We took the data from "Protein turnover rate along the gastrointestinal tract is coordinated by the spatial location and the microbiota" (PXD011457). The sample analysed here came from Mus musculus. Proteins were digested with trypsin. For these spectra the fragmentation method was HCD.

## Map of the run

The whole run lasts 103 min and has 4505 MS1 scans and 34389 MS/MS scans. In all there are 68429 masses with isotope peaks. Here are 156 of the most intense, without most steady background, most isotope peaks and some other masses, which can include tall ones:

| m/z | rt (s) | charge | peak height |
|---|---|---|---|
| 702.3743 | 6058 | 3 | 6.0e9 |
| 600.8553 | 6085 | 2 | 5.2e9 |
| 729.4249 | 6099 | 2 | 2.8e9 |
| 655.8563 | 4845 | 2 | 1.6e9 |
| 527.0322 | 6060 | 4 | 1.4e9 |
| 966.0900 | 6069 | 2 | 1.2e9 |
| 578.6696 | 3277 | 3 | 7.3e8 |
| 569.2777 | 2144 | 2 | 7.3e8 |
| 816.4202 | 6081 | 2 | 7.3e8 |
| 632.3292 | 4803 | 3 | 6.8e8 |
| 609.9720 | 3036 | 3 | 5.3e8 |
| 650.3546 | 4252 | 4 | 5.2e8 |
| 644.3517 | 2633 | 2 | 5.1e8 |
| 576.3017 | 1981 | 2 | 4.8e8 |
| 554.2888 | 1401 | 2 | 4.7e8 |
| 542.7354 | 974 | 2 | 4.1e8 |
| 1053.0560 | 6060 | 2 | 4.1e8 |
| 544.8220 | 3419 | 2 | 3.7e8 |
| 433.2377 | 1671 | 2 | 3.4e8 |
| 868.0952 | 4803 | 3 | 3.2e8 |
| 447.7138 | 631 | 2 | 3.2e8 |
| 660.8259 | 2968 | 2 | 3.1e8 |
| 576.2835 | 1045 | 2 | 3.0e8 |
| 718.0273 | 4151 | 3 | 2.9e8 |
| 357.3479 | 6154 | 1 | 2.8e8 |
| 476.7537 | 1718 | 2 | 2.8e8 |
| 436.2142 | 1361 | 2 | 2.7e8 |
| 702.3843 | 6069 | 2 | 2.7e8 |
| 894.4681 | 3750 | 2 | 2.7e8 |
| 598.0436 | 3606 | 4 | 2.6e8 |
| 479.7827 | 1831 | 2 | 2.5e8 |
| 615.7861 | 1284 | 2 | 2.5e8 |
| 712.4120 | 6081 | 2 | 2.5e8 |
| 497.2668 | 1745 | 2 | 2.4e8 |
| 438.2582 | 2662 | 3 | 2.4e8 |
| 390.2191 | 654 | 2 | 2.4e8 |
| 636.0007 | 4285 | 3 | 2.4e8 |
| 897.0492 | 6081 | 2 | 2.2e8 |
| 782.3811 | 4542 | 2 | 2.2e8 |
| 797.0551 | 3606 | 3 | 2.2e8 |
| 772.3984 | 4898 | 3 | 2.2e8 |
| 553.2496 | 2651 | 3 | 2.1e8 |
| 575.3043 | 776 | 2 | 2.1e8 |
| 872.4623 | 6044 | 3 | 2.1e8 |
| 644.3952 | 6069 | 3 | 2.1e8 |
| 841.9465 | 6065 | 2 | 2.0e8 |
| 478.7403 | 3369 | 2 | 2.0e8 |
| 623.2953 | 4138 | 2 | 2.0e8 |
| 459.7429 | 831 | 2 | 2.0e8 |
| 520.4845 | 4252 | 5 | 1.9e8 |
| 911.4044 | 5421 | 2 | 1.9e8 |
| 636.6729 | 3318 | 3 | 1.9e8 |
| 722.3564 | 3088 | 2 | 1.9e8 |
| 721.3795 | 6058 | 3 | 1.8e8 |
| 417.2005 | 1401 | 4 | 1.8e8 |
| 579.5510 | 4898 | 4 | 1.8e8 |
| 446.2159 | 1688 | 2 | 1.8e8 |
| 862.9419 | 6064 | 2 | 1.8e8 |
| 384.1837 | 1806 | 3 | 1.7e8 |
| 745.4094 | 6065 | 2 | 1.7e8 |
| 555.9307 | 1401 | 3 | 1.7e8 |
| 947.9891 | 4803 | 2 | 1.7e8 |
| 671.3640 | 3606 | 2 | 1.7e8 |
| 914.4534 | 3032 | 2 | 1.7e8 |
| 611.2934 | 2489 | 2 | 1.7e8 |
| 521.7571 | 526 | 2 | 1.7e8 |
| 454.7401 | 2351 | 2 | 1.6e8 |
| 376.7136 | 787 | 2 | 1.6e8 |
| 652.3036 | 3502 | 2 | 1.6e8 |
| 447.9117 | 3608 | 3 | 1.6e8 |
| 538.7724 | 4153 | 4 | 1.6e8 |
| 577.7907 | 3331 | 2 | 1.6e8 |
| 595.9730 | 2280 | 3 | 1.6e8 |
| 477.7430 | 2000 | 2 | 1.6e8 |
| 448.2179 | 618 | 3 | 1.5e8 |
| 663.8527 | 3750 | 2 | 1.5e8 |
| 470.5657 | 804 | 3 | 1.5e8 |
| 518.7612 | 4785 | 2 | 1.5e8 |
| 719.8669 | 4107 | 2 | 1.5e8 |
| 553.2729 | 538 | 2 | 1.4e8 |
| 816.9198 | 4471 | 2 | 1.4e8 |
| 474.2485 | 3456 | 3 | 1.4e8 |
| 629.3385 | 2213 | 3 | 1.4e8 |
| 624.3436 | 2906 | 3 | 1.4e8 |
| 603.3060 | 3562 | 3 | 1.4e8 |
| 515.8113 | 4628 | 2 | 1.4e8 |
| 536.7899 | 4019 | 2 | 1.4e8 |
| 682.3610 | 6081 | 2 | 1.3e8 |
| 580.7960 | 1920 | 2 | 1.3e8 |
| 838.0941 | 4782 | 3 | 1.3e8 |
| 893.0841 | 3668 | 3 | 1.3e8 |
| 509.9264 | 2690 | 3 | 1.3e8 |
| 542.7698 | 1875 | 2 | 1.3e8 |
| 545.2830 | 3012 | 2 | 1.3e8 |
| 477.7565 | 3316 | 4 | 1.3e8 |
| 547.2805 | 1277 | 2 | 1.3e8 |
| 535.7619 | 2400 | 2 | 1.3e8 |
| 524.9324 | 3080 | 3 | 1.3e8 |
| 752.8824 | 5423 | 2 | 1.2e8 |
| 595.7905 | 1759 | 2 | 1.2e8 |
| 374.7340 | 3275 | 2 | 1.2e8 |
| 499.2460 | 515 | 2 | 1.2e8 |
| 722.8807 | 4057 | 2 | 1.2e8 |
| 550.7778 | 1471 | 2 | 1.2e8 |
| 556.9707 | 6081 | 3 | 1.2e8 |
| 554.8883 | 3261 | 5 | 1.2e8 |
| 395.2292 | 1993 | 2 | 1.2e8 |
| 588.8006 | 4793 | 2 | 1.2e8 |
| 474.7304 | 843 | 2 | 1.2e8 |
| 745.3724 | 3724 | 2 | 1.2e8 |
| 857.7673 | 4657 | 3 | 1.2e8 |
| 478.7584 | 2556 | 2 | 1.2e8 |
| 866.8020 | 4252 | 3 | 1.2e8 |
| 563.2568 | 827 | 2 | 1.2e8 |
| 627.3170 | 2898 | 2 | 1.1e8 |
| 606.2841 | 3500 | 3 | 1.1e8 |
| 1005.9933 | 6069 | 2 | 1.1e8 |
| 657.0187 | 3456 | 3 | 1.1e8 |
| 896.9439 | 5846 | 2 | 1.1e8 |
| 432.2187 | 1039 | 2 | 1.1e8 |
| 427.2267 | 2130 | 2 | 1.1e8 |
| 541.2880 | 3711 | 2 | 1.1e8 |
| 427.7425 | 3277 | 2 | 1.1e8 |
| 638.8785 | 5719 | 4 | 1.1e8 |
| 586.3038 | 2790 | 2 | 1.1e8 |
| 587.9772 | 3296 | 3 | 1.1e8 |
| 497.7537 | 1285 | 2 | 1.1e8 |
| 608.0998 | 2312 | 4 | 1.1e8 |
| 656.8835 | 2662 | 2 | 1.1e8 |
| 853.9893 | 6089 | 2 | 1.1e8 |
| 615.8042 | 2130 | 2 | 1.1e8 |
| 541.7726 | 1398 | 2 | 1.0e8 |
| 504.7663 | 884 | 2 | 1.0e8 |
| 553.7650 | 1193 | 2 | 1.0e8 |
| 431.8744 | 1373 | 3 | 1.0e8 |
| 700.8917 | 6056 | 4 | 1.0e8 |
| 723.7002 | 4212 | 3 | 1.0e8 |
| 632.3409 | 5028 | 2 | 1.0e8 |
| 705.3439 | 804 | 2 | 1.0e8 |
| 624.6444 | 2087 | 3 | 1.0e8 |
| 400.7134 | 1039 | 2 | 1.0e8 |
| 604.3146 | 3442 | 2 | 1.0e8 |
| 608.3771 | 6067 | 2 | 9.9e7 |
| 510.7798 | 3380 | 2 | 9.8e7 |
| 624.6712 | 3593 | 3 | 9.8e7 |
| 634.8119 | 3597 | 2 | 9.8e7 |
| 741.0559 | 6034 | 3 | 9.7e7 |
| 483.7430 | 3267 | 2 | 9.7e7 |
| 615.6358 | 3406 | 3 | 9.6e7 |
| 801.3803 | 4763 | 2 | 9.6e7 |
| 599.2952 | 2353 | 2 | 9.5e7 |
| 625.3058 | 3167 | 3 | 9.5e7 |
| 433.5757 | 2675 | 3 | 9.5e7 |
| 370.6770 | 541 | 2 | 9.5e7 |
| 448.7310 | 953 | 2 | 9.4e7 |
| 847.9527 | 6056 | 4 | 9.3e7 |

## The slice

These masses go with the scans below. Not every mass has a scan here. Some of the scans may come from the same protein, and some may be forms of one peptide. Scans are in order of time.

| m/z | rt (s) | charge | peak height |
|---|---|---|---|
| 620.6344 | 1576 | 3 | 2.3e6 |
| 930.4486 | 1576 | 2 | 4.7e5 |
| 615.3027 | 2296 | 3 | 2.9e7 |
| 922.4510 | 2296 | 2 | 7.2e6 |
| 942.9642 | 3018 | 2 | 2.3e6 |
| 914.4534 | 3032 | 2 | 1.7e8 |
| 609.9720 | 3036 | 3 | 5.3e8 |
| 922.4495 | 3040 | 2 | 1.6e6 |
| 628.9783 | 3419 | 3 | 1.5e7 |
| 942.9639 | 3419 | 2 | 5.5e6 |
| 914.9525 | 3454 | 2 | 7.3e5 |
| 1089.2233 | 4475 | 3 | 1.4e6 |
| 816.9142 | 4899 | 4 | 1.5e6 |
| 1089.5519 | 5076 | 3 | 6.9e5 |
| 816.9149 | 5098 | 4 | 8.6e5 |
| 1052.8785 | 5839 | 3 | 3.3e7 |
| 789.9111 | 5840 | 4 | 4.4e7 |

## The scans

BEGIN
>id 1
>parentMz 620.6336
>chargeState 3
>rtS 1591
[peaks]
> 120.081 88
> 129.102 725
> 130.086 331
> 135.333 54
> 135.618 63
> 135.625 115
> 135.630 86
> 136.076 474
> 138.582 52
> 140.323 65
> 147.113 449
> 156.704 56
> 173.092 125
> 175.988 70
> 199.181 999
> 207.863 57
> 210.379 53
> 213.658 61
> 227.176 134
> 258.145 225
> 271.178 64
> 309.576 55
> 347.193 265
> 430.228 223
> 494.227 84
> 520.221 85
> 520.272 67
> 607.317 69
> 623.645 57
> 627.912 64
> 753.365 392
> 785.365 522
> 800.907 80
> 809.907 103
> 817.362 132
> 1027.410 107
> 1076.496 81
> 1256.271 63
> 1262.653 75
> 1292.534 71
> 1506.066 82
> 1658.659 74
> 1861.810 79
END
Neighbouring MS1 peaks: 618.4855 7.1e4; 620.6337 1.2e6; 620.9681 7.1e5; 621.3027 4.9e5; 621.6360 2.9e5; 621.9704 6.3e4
What each peak is: 147.11 = y1 +K | 138.58 = y2^2 +E | 347.19 = y3 +A | 494.23 = y4 +M(ox) | 607.32 = y5 +I | 817.36 = y13^2 | 227.18 = b2 +IL | 129.10 = y1-H2O | 130.09 = y1-NH3 | 258.15 = y2-H2O | 430.23 = y4-CH4SO | 785.37 = y13-CH4SO^2 | 199.18 = a2 | 520.22 = int(SEM(ox)R) | 136.08 = imm Y
Best match: ILSEM(ox)RSQYEIM(ox)AEK
Posterior probability: 90%

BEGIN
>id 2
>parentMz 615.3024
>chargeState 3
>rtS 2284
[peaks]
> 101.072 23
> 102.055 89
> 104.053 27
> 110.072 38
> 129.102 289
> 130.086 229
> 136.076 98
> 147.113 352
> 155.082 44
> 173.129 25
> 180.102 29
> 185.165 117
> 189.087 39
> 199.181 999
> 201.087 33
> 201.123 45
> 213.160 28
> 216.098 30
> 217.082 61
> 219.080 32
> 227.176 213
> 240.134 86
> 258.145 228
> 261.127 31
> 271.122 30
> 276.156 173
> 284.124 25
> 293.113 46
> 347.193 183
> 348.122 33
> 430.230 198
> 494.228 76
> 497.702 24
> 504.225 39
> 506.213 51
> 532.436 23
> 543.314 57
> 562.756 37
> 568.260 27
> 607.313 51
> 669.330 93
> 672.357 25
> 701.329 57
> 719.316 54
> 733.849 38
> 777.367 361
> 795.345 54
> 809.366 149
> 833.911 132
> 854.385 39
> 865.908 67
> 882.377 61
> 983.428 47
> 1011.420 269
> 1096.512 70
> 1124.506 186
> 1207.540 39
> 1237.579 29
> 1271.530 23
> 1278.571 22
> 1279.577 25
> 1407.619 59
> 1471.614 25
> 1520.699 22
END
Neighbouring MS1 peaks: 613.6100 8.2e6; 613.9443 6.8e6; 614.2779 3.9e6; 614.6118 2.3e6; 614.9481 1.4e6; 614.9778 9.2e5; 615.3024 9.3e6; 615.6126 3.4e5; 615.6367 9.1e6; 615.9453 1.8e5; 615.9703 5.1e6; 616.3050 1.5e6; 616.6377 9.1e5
Relative to scan 1, this peptide measures about 15.99 Da lighter. Recurring here: scan 1's b2, y1, y3, y4 and y5. Moved by the same mass, divided by the ion's charge: scan 1's y13^2 to 809.37.
What each peak is: 147.11 = y1 +K | 276.16 = y2 +E | 347.19 = y3 +A | 494.23 = y4 +M(ox) | 607.31 = y5 +I | 701.33 = y11^2 | 809.37 = y13^2 +SE | 865.91 = y14^2 +L | 227.18 = b2 +IL | 1237.58 = b10 | 129.10 = y1-H2O | 130.09 = y1-NH3 | 258.15 = y2-H2O | 430.23 = y4-CH4SO | 543.31 = y5-CH4SO | 672.36 = y6-CH4SO | 669.33 = y11-CH4SO^2 | 777.37 = y13-CH4SO^2 | 833.91 = y14-CH4SO^2 | 199.18 = a2 | 173.13 = int(LS-CO) | 189.09 = int(SE-CO) | 201.09 = int(AE) | 201.12 = int(LS) | 216.10 = int(SQ) | 217.08 = int(SE) | 219.08 = int(M(ox)A) | 261.13 = int(IM(ox)) | 293.11 = int(YE) | 348.12 = int(SEM) | 504.23 = int(SEMR) | 101.07 = imm Q | 102.06 = imm E | 104.05 = imm M | 136.08 = imm Y
Best match: ILSEMRSQYEIM(ox)AEK
Posterior probability: 99%

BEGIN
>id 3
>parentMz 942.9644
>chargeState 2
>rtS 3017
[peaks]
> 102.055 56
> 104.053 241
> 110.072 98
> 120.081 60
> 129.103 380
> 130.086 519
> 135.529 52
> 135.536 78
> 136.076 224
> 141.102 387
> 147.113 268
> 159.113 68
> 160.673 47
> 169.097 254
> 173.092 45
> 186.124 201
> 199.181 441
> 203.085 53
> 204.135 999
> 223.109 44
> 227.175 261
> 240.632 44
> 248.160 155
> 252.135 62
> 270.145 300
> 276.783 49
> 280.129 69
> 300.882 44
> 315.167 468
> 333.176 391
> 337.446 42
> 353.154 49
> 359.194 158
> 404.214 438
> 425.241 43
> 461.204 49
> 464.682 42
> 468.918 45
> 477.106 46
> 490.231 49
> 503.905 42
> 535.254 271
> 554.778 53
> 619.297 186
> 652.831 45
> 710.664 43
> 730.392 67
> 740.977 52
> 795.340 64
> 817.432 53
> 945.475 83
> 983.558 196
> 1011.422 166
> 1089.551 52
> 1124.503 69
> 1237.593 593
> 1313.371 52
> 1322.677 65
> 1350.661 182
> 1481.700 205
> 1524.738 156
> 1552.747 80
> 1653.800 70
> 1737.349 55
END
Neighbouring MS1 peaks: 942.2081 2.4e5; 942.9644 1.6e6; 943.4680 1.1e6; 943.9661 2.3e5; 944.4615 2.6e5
Compared with scan 2, the neutral mass is about 41.03 Da heavier. The peaks in common include that scan's b2, b10 and y1. Shifted by that mass: scan 2's y4 to 535.25.
What each peak is: 147.11 = y1 +K | 333.18 = y2 +E(cam) | 404.21 = y3 +A | 535.25 = y4 +M | 227.18 = b2 +IL | 730.39 = b6 | 817.43 = b7 +S | 945.48 = b8 +Q | 554.78 = b9^2 +Y | 1237.59 = b10 +E | 619.30 = b10^2 | 1350.66 = b11 +I | 1481.70 = b12 +M | 1552.75 = b13 +A | 129.10 = y1-H2O | 130.09 = y1-NH3 | 315.17 = y2-H2O | 425.24 = b4-H2O | 199.18 = a2 | 1322.68 = a11 | 203.09 = int(MA) | 461.20 = int(LSEM) | 102.06 = imm E | 104.05 = imm M | 136.08 = imm Y
Best match: ILSEMRSQYEIMAE(cam)K
Posterior probability: 70%
Competing matches: something unlisted, probability 30%

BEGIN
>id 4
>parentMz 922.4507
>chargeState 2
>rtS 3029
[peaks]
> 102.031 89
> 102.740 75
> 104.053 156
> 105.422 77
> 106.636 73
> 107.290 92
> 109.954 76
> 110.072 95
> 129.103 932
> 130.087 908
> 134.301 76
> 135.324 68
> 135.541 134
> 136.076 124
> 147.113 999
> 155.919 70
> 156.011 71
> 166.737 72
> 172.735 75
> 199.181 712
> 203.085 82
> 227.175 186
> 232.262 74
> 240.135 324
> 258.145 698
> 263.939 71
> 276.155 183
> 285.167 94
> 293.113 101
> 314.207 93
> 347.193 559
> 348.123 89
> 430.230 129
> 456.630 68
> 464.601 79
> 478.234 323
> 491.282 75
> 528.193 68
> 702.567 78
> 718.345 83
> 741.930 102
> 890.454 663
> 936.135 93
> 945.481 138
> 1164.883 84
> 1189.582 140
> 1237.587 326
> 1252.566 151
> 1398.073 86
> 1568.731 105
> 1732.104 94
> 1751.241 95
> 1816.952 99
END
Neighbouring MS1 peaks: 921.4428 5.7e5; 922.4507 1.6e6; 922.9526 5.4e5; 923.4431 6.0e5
Same neutral mass as scan 2, at another charge, but 12 min later. The peaks in common include scan 2's b2, b10, y1, y2 and y3.
What each peak is: 147.11 = y1 +K | 276.16 = y2 +E | 347.19 = y3 +A | 227.18 = b2 +IL | 314.21 = b3 +S | 945.48 = b8 | 1237.59 = b10 +YE | 1568.73 = b13 +IM(ox)A | 129.10 = y1-H2O | 130.09 = y1-NH3 | 258.15 = y2-H2O | 430.23 = y4-CH4SO | 718.35 = y6-H2O | 199.18 = a2 | 890.45 = prec-CH4SO^2 | 293.11 = int(YE) | 348.12 = int(SEM) | 104.05 = imm M | 136.08 = imm Y
Best match: ILSEMRSQYEIM(ox)AEK
Posterior probability: 98%

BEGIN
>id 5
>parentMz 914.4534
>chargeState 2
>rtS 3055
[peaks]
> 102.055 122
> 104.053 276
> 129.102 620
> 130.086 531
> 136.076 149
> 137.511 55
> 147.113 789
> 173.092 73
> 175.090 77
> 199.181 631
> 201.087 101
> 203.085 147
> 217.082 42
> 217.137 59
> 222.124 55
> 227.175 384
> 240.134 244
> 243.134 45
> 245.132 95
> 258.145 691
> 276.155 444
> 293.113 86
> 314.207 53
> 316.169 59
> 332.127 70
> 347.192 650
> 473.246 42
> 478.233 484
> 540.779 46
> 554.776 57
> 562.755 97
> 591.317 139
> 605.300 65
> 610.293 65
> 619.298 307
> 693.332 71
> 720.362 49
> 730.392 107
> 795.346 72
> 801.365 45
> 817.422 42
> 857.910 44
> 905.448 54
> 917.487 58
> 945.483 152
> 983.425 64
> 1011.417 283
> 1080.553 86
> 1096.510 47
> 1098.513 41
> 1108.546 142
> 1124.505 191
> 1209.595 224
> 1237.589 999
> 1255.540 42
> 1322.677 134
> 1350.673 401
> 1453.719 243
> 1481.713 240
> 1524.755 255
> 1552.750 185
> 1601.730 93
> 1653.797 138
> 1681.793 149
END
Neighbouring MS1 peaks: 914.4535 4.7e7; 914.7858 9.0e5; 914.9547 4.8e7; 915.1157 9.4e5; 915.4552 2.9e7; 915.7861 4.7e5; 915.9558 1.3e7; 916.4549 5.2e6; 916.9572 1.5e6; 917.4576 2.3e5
Against scan 2, the neutral mass is about 15.99 Da lighter. The peaks in common include scan 2's b2, b10, y1, y2 and y3. Moved by the same mass, divided by the ion's charge: scan 2's y4 to 478.23, y5 to 591.32, y11^2 to 693.33, y13^2 to 801.37, y14^2 to 857.91.
What each peak is: 147.11 = y1 +K | 276.16 = y2 +E | 347.19 = y3 +A | 478.23 = y4 +M | 591.32 = y5 +I | 720.36 = y6 +E | 1098.51 = y9 +SQY | 693.33 = y11^2 +MR | 1601.73 = y13 +SE | 801.37 = y13^2 | 857.91 = y14^2 +L | 227.18 = b2 +IL | 314.21 = b3 +S | 730.39 = b6 +EMR | 817.42 = b7 +S | 945.48 = b8 +Q | 473.25 = b8^2 | 1108.55 = b9 +Y | 554.78 = b9^2 | 1237.59 = b10 +E | 619.30 = b10^2 | 1350.67 = b11 +I | 1481.71 = b12 +M | 1552.75 = b13 +A | 1681.79 = b14 +E | 129.10 = y1-H2O | 130.09 = y1-NH3 | 258.15 = y2-H2O | 610.29 = b10-H2O^2 | 199.18 = a2 | 917.49 = a8 | 1080.55 = a9 | 1209.60 = a10 | 1322.68 = a11 | 1453.72 = a12 | 1524.76 = a13 | 1653.80 = a14 | 905.45 = prec-H2O^2 | 173.09 = int(AE-CO) | 175.09 = int(MA-CO) | 201.09 = int(AE) | 203.09 = int(MA) | 217.08 = int(SE) | 217.14 = int(IM-CO) | 243.13 = int(EI) | 245.13 = int(IM) | 293.11 = int(YE) | 316.17 = int(IMA) | 332.13 = int(MAE) | 102.06 = imm E | 104.05 = imm M | 136.08 = imm Y
Best match: ILSEMRSQYEIMAEK
Posterior probability: 99%

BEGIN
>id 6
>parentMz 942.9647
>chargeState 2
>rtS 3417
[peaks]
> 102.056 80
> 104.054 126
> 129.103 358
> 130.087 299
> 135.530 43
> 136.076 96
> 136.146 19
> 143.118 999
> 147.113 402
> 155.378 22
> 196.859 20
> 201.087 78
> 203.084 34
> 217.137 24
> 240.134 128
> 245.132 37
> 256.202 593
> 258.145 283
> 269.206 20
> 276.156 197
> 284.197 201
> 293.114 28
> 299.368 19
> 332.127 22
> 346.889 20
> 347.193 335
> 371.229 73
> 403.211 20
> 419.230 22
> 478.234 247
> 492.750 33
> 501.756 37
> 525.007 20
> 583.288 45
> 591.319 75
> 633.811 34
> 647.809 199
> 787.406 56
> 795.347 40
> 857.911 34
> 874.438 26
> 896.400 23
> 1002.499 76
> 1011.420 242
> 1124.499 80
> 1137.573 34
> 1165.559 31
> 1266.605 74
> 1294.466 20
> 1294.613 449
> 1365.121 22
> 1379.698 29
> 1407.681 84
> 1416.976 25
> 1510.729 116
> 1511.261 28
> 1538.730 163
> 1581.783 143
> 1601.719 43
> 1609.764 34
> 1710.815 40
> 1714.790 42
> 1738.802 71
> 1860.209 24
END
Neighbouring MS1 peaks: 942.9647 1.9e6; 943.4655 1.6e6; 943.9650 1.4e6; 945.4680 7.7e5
Compared with scan 5, the neutral mass is about 57.02 Da heavier. The peaks in common include that scan's y1, y2, y3, y4, y5, y13 and y14^2. Moved by the same mass: that scan's b2 to 284.20, b3 to 371.23, b6 to 787.41, b7 to 874.44, b8 to 1002.50.
What each peak is: 147.11 = y1 +K | 276.16 = y2 +E | 347.19 = y3 +A | 478.23 = y4 +M | 591.32 = y5 +I | 1601.72 = y13 | 1714.79 = y14 +L | 857.91 = y14^2 | 284.20 = b2 +(cam)-IL | 371.23 = b3 +S | 787.41 = b6 +EMR | 874.44 = b7 +S | 1002.50 = b8 +Q | 501.76 = b8^2 | 1165.56 = b9 +Y | 583.29 = b9^2 | 1294.61 = b10 +E | 647.81 = b10^2 | 1407.68 = b11 +I | 1538.73 = b12 +M | 1609.76 = b13 +A | 1738.80 = b14 +E | 129.10 = y1-H2O | 130.09 = y1-NH3 | 258.15 = y2-H2O | 492.75 = b8-H2O^2 | 143.12 = a1 | 256.20 = a2 | 1137.57 = a9 | 1379.70 = a11 | 1581.78 = a13 | 1710.82 = a14 | 201.09 = int(AE) | 203.08 = int(MA) | 217.14 = int(IM-CO) | 245.13 = int(IM) | 293.11 = int(YE) | 332.13 = int(MAE) | 102.06 = imm E | 104.05 = imm M | 136.08 = imm Y
Best match: (cam)-ILSEMRSQYEIMAEK
Posterior probability: 90%

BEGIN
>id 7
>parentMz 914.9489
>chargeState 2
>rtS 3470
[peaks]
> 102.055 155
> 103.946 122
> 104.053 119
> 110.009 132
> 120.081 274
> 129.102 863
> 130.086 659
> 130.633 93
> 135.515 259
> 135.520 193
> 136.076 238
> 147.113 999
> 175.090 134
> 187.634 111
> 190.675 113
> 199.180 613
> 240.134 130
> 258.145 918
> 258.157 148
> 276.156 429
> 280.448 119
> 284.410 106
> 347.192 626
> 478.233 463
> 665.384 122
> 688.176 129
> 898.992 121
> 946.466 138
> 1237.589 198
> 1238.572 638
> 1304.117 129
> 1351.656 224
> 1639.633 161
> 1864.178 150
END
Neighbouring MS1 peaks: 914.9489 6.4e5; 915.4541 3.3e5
Relative to scan 5, this peptide measures about 0.99 Da heavier. Shared peaks include that scan's y1, y2, y3 and y4. Shifted by that mass: scan 5's b8 to 946.47, b10 to 1238.57, b11 to 1351.66.
What each peak is: 147.11 = y1 +K | 276.16 = y2 +E | 347.19 = y3 +A | 478.23 = y4 +M | 946.47 = b8 | 1238.57 = b10 +YE | 1351.66 = b11 +I | 129.10 = y1-H2O | 130.09 = y1-NH3 | 258.15 = y2-H2O | 1237.59 = y10-H2O | 199.18 = a2 | 102.06 = imm E | 104.05 = imm M | 136.08 = imm Y
Best match: ILSEMRSQ(deam)YEIMAEK
Posterior probability: 70%
Competing matches: something unlisted, probability 30%

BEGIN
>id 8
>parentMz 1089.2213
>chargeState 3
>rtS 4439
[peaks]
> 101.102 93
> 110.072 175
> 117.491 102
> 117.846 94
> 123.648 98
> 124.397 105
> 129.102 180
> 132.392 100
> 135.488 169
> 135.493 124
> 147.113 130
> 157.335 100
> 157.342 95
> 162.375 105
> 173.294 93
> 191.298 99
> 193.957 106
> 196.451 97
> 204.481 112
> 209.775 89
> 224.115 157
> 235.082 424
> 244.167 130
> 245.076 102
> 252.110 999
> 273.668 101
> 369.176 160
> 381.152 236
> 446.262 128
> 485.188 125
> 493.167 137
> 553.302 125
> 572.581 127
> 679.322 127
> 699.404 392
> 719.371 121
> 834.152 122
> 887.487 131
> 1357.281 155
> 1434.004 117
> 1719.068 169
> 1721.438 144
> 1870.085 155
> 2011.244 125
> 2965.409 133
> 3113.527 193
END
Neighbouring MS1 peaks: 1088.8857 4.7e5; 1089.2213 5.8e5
What each peak is: 147.11 = y1 +K | 446.26 = y4 +DLA | 699.40 = y7 +PGV | 887.49 = y9 +ST | 252.11 = b2 +NH | 381.15 = b3 +E | 129.10 = y1-H2O | 235.08 = b2-NH3 | 493.17 = b4-NH3 | 224.12 = a2 | 369.18 = int(PGVD) | 553.30 = int(PGVDLA) | 110.07 = imm H
Best match: NHEEEITALRSQVGGQVSVEVDSTPGVDLAK as its M+1 isotope
Posterior probability: 60%
Competing matches: something unlisted, probability 40%

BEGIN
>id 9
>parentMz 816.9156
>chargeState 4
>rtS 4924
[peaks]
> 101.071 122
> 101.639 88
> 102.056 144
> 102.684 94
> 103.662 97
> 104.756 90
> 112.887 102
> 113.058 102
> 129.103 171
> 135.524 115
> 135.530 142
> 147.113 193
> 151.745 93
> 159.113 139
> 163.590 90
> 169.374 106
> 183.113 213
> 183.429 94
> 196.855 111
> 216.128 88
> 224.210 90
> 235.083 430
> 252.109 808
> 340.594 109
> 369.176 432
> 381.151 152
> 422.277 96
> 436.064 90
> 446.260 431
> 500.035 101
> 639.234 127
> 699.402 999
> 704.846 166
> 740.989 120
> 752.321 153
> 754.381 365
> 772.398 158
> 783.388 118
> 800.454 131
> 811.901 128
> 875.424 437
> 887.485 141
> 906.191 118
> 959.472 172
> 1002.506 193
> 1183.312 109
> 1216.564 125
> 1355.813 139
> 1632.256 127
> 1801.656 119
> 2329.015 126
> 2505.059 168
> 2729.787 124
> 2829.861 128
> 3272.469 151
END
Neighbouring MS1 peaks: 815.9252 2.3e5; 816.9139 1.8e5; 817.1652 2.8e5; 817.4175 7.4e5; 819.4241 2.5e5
What each peak is: 147.11 = y1 +K | 446.26 = y4 +DLA | 699.40 = y7 +PGV | 800.45 = y8 +T | 887.49 = y9 +S | 1002.51 = y10 +D | 252.11 = b2 +NH | 381.15 = b3 +E | 639.23 = b5 +EE | 752.32 = b6 +I | 704.85 = b12^2 | 754.38 = b13^2 +V | 875.42 = b16^2 +GGQ | 129.10 = y1-H2O | 235.08 = b2-NH3 | 959.47 = b18-H2O^2 | 369.18 = int(PGVD) | 101.07 = imm Q | 102.06 = imm E
Best match: NHEEEITALRSQVGGQVSVEVDSTPGVDLAK
Posterior probability: 90%

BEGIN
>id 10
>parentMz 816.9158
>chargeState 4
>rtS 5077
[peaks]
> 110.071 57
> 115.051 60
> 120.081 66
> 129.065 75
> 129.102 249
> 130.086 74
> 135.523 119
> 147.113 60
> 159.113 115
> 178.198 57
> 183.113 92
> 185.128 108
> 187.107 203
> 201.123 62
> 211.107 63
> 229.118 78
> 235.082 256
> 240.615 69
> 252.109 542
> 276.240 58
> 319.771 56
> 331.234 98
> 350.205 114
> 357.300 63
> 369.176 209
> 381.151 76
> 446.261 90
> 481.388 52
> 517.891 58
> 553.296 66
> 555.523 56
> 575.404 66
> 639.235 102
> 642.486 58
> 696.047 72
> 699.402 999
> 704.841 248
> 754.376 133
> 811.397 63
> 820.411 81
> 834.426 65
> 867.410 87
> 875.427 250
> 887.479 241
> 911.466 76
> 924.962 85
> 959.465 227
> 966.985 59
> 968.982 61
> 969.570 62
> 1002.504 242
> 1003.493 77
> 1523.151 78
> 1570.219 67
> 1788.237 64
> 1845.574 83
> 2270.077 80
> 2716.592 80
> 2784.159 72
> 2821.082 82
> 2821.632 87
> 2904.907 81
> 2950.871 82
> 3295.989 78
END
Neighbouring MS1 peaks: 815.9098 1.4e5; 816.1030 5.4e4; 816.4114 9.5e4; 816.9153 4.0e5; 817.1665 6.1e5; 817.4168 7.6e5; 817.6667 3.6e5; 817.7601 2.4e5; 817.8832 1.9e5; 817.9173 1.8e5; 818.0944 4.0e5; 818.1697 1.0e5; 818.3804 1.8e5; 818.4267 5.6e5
Same precursor as scan 9, but 3 min later. The peaks in common include that scan's b12^2, b13^2, b16^2, y1, y4, y7, y9 and y10.
What each peak is: 147.11 = y1 +K | 331.23 = y3 +LA | 446.26 = y4 +D | 699.40 = y7 +PGV | 350.21 = y7^2 | 887.48 = y9 +ST | 1002.50 = y10 +D | 252.11 = b2 +NH | 381.15 = b3 +E | 639.24 = b5 +EE | 704.84 = b12^2 | 754.38 = b13^2 +V | 811.40 = b15^2 +GG | 875.43 = b16^2 +Q | 924.96 = b17^2 +V | 129.10 = y1-H2O | 130.09 = y1-NH3 | 201.12 = y2-NH3 | 235.08 = b2-NH3 | 959.47 = b18-H2O^2 | 115.05 = int(GG) | 159.11 = int(VS-CO) | 185.13 = int(AL) | 187.11 = int(VS) | 211.11 = int(VE-H2O) | 229.12 = int(VE) | 369.18 = int(PGVD) | 553.30 = int(PGVDLA) | 110.07 = imm H
Best match: NHEEEITALRSQVGGQVSVEVDSTPGVDLAK
Posterior probability: 90%

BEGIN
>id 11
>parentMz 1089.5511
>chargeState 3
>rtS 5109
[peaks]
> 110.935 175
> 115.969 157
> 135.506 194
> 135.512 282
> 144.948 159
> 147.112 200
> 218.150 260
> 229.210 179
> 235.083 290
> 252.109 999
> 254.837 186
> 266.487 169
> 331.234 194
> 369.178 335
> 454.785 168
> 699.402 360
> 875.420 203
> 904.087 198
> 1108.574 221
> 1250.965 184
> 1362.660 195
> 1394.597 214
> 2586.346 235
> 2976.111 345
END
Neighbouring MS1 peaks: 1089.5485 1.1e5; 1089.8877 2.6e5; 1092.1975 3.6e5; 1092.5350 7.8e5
What each peak is: 147.11 = y1 +K | 218.15 = y2 +A | 331.23 = y3 +L | 699.40 = y7 | 252.11 = b2 +NH | 875.42 = b16^2 | 235.08 = b2-NH3 | 369.18 = int(PGVD)
Best match: NHEEEITALRSQVGGQVSVEVDSTPGVDLAK as its M+2 isotope
Posterior probability: 60%
Competing matches: something unlisted, probability 40%

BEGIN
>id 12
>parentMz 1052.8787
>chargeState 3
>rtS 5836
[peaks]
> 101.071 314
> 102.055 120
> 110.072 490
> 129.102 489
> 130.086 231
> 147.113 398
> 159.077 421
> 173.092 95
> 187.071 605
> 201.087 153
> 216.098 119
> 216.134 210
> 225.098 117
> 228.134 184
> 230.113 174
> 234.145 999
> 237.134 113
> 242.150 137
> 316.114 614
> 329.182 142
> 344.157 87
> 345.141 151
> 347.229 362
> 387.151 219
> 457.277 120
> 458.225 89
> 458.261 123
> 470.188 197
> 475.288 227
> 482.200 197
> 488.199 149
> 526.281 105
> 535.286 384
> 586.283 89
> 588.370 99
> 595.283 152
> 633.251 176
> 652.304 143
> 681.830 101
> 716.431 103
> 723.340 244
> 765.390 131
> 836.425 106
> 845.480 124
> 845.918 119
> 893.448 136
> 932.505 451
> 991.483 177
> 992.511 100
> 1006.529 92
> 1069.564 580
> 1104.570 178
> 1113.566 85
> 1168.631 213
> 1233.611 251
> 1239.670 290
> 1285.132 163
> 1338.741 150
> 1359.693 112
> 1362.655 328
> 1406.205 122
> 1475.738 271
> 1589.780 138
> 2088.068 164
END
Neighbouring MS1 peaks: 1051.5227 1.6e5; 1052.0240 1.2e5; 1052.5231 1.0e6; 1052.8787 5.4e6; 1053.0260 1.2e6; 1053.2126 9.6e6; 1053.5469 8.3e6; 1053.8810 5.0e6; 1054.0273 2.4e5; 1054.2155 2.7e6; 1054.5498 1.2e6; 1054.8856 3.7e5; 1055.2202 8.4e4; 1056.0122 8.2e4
What each peak is: 147.11 = y1 +K | 234.15 = y2 +S | 347.23 = y3 +I | 475.29 = y4 +Q | 588.37 = y5 +I | 716.43 = y6 +Q | 845.48 = y7 +E | 932.51 = y8 +S | 1069.56 = y9 +H | 535.29 = y9^2 | 1168.63 = y10 +V | 1239.67 = y11 +A | 1338.74 = y12 +V | 187.07 = b2 +DA | 316.11 = b3 +E | 387.15 = b4 +A | 488.20 = b5 +T | 991.48 = b9 | 1104.57 = b10 +I | 1233.61 = b11 +E | 1362.66 = b12 +E | 681.83 = b12^2 | 1475.74 = b13 +L | 1589.78 = b14 +N | 845.92 = b15^2 +T | 2088.07 = b19 | 1285.13 = b23^2 | 129.10 = y1-H2O | 130.09 = y1-NH3 | 216.13 = y2-H2O | 457.28 = y4-H2O | 458.26 = y4-NH3 | 526.28 = y9-H2O^2 | 470.19 = b5-H2O | 633.25 = b6-H2O | 159.08 = a2 | 173.09 = int(AT) | 201.09 = int(AE) | 216.10 = int(NT) | 225.10 = int(HS) | 228.13 = int(LN) | 230.11 = int(TQ) | 237.13 = int(VH) | 242.15 = int(QI) | 329.18 = int(LNT) | 344.16 = int(NTQ) | 345.14 = int(SEQ) | 458.23 = int(ELNT) | 482.20 = int(HSEQ) | 101.07 = imm Q | 102.06 = imm E | 110.07 = imm H
Best match: DAEATYLARIEELNTQVAVHSEQIQISK
Posterior probability: 99%

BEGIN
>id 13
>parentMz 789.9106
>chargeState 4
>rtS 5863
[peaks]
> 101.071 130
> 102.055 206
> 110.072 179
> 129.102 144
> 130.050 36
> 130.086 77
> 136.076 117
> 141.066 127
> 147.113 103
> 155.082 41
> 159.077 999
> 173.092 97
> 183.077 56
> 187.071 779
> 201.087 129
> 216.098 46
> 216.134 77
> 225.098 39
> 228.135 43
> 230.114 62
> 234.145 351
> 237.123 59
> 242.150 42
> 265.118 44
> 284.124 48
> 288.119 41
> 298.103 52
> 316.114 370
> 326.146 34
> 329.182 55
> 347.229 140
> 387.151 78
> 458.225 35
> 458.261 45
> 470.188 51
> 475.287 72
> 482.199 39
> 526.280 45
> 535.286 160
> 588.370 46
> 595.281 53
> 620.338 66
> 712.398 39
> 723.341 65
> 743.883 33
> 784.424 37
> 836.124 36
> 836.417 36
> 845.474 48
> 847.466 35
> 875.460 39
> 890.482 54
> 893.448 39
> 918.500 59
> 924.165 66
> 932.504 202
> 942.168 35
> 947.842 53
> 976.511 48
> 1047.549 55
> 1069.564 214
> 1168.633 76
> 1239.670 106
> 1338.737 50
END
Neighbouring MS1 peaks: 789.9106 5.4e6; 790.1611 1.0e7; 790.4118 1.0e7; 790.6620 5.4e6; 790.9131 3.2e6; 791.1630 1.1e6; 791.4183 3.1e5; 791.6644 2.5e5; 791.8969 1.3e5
The same neutral mass as scan 12, in a different charge state and at about the same time. The peaks in common include that scan's y5, y7, y8, y9, y9^2, y10, y11 and y12.
What each peak is: 147.11 = y1 +K | 234.15 = y2 +S | 347.23 = y3 +I | 475.29 = y4 +Q | 588.37 = y5 +I | 845.47 = y7 +EQ | 932.50 = y8 +S | 1069.56 = y9 +H | 535.29 = y9^2 | 1168.63 = y10 +V | 1239.67 = y11 +A | 620.34 = y11^2 | 1338.74 = y12 +V | 784.42 = y14^2 +TQ | 836.12 = y22^3 | 890.48 = y23^3 +Y | 924.17 = y24^3 +T | 947.84 = y25^3 +A | 187.07 = b2 +DA | 316.11 = b3 +E | 387.15 = b4 +A | 129.10 = y1-H2O | 130.09 = y1-NH3 | 216.13 = y2-H2O | 458.26 = y4-NH3 | 526.28 = y9-H2O^2 | 298.10 = b3-H2O | 470.19 = b5-H2O | 159.08 = a2 | 288.12 = a3 | 155.08 = int(AT-H2O) | 173.09 = int(AT) | 183.08 = int(AE-H2O) | 201.09 = int(AE) | 216.10 = int(NT) | 225.10 = int(HS) | 228.14 = int(LN) | 230.11 = int(TQ) | 237.12 = int(TY-CO) | 242.15 = int(QI) | 265.12 = int(TY) | 329.18 = int(LNT) | 458.23 = int(ELNT) | 482.20 = int(HSEQ) | 101.07 = imm Q | 102.06 = imm E | 110.07 = imm H | 136.08 = imm Y
Best match: DAEATYLARIEELNTQVAVHSEQIQISK
Posterior probability: 99%

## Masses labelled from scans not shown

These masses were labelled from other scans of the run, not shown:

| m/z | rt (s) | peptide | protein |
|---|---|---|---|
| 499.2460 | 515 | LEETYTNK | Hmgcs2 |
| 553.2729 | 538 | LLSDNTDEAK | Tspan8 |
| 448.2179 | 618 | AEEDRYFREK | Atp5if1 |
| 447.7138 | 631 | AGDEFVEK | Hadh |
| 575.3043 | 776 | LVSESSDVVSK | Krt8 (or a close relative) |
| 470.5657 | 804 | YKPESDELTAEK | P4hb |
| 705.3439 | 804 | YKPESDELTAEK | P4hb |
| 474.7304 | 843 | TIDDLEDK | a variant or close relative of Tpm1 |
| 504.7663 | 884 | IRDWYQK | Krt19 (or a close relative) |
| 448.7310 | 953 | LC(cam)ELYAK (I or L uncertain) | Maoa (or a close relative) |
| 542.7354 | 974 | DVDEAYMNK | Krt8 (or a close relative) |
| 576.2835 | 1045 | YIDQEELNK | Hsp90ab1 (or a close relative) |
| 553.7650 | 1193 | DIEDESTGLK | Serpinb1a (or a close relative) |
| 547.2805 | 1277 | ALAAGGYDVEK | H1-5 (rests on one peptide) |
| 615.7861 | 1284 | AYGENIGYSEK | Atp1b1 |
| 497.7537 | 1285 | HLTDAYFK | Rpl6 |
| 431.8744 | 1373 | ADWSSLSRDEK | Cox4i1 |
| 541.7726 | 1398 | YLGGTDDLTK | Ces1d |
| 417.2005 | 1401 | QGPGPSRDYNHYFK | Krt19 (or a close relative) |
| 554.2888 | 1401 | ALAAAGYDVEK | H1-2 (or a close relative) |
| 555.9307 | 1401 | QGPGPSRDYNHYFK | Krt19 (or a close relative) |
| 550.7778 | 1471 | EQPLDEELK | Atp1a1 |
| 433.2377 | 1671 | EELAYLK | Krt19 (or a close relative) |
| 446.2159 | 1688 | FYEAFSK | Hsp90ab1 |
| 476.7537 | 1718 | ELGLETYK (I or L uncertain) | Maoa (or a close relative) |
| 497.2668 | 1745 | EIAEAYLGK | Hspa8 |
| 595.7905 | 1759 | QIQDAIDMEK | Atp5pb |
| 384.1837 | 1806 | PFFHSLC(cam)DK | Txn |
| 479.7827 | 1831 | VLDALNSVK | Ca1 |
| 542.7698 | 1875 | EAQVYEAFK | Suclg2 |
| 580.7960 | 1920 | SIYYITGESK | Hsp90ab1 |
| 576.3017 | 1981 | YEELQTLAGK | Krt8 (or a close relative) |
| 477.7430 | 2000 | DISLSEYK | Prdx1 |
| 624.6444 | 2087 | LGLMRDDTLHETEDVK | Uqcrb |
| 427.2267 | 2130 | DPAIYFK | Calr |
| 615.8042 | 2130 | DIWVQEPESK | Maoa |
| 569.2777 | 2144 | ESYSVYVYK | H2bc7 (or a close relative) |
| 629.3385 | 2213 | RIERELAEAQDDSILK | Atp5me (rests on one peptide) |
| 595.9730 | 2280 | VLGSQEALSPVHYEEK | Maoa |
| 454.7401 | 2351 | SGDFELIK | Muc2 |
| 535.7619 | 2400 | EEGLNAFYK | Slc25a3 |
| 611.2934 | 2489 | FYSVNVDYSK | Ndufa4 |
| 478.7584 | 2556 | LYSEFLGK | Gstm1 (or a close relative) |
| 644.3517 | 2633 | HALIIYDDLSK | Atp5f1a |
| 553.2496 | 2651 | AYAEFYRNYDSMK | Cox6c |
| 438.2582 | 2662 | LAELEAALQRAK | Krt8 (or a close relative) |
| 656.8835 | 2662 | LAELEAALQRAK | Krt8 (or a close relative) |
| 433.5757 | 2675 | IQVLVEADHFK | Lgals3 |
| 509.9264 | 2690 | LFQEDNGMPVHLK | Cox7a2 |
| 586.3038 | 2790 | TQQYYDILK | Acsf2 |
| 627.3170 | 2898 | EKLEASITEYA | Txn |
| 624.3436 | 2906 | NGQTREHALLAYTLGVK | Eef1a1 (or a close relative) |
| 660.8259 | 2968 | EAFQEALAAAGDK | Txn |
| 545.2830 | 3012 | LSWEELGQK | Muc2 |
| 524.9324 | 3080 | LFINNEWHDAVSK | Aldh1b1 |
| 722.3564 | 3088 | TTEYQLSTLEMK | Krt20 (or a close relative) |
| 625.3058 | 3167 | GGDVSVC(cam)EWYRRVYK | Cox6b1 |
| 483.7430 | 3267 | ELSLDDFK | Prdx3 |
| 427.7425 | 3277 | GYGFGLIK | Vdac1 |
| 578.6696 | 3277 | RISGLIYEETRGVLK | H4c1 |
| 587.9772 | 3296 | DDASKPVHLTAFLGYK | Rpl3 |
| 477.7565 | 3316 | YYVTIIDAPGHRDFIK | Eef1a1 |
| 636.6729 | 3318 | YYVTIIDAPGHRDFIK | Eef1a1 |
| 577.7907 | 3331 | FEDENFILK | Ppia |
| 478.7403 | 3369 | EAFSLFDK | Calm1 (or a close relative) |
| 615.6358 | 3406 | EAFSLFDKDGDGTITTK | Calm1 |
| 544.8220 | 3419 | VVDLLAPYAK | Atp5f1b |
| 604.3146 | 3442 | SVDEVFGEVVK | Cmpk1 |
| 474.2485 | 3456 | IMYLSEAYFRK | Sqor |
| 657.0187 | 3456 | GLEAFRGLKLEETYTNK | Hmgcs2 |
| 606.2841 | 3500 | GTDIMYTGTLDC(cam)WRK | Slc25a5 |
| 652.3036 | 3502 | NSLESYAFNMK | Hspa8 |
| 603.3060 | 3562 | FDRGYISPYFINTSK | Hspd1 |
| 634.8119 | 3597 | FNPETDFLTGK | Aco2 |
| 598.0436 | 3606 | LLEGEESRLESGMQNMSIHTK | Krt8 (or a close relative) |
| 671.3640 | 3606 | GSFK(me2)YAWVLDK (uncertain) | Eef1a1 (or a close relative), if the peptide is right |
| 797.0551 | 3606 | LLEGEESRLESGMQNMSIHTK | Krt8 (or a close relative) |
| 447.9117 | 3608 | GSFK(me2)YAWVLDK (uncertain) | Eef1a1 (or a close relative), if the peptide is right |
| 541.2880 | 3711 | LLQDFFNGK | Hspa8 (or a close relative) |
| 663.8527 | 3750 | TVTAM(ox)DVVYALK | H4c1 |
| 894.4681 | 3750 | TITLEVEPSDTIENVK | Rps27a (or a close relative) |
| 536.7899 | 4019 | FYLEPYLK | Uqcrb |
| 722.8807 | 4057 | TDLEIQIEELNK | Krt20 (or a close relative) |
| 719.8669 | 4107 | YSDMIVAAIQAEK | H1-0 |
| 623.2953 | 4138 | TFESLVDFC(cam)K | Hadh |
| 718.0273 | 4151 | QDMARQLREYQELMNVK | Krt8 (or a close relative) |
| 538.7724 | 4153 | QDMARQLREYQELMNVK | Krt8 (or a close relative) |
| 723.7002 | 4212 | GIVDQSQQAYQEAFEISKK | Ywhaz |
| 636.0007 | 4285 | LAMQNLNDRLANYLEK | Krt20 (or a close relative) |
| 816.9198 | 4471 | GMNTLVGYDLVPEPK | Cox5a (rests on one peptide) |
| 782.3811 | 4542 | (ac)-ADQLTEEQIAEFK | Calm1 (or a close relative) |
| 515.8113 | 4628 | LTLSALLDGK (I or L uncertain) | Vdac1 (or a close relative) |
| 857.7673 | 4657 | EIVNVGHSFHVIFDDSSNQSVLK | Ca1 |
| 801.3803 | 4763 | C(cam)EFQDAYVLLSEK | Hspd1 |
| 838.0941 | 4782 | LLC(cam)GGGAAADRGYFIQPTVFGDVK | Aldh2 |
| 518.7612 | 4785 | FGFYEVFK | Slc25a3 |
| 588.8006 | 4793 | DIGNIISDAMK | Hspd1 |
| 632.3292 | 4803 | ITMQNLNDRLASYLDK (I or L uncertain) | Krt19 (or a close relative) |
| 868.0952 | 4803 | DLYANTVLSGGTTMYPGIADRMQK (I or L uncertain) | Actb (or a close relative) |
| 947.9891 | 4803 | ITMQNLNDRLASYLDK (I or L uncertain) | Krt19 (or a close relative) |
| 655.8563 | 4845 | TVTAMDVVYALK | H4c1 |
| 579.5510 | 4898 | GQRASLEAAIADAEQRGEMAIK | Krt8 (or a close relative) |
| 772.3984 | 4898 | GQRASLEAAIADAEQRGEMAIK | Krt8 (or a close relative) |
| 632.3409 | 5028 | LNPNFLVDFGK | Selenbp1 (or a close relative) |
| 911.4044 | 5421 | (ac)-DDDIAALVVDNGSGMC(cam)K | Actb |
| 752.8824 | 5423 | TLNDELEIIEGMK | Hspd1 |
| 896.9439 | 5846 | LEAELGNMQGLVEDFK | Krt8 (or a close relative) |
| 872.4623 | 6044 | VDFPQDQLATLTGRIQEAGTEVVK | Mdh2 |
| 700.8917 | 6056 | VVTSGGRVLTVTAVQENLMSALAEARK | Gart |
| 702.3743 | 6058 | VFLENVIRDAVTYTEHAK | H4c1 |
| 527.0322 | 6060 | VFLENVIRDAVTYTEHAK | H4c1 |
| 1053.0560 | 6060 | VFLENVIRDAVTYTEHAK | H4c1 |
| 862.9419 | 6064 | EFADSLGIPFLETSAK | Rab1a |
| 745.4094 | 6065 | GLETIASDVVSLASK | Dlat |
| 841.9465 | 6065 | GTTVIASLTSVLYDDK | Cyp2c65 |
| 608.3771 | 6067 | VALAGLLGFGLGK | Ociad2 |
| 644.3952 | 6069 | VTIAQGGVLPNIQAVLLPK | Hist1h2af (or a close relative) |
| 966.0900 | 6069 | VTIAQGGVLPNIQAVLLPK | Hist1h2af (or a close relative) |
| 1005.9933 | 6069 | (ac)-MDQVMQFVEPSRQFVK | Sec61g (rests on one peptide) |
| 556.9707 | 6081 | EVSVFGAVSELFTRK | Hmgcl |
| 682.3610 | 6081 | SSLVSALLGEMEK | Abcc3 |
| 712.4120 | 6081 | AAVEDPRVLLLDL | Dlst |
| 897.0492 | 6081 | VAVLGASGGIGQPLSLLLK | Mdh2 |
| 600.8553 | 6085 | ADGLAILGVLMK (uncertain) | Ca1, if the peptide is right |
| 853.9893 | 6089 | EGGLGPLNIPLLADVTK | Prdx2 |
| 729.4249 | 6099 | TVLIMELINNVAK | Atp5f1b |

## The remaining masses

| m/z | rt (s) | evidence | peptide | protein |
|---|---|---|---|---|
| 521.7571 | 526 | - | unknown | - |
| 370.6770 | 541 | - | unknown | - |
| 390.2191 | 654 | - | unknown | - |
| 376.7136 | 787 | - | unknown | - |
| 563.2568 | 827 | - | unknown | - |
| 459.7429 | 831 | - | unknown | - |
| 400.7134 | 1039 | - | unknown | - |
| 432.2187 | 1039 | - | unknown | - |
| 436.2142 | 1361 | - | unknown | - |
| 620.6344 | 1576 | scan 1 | ILSEM(ox)RSQYEIM(ox)AEK | Krt19 (or a close relative) |
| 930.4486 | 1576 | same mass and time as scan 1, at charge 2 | ILSEM(ox)RSQYEIM(ox)AEK | Krt19 (or a close relative) |
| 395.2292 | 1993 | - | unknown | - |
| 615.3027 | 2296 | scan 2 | ILSEMRSQYEIM(ox)AEK | Krt19 (or a close relative) |
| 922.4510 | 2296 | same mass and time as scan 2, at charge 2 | ILSEMRSQYEIM(ox)AEK | Krt19 (or a close relative) |
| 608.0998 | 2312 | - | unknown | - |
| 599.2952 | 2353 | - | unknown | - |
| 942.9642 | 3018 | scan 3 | ILSEMRSQYEIMAE(cam)K (uncertain) | Krt19 (or a close relative), if the peptide is right |
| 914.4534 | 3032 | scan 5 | ILSEMRSQYEIMAEK | Krt19 (or a close relative) |
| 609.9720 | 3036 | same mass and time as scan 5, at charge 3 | ILSEMRSQYEIMAEK | Krt19 (or a close relative) |
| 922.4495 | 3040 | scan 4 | ILSEMRSQYEIM(ox)AEK | Krt19 (or a close relative) |
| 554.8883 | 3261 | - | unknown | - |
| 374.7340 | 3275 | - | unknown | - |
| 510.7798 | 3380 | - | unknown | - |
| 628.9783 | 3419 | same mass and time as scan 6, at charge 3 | (cam)-ILSEMRSQYEIMAEK | Krt19 (or a close relative) |
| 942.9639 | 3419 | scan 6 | (cam)-ILSEMRSQYEIMAEK | Krt19 (or a close relative) |
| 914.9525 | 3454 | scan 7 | ILSEMRSQ(deam)YEIMAEK (uncertain) | Krt19 (or a close relative), if the peptide is right |
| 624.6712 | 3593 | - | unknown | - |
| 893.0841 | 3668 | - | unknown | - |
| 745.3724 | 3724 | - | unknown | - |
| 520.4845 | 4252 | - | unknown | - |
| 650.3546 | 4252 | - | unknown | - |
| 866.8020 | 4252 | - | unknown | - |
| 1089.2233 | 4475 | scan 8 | NHEEEITALRSQVGGQVSVEVDSTPGVDLAK as its M+1 isotope (uncertain) | Krt19 (or a close relative), if the peptide is right |
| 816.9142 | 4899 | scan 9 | NHEEEITALRSQVGGQVSVEVDSTPGVDLAK | Krt19 (or a close relative) |
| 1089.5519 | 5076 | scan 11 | NHEEEITALRSQVGGQVSVEVDSTPGVDLAK as its M+2 isotope (uncertain) | Krt19 (or a close relative), if the peptide is right |
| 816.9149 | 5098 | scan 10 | NHEEEITALRSQVGGQVSVEVDSTPGVDLAK | Krt19 (or a close relative) |
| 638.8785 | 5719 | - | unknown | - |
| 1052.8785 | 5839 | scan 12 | DAEATYLARIEELNTQVAVHSEQIQISK | Krt19 (or a close relative) |
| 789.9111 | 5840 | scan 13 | DAEATYLARIEELNTQVAVHSEQIQISK | Krt19 (or a close relative) |
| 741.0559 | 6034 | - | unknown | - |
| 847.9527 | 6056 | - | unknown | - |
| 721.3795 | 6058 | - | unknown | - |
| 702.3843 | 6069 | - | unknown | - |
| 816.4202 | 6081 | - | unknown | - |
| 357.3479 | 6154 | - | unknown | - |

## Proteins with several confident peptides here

- Scans 1, 2, 4, 5, 6, 9, 10, 12 and 13: 3 peptides of Keratin, type I cytoskeletal 19 (Krt19, P19001). These scans cover residues 220-265 and 269-296 of its 403 residues. Scans 3, 7, 8 and 11 may belong here too.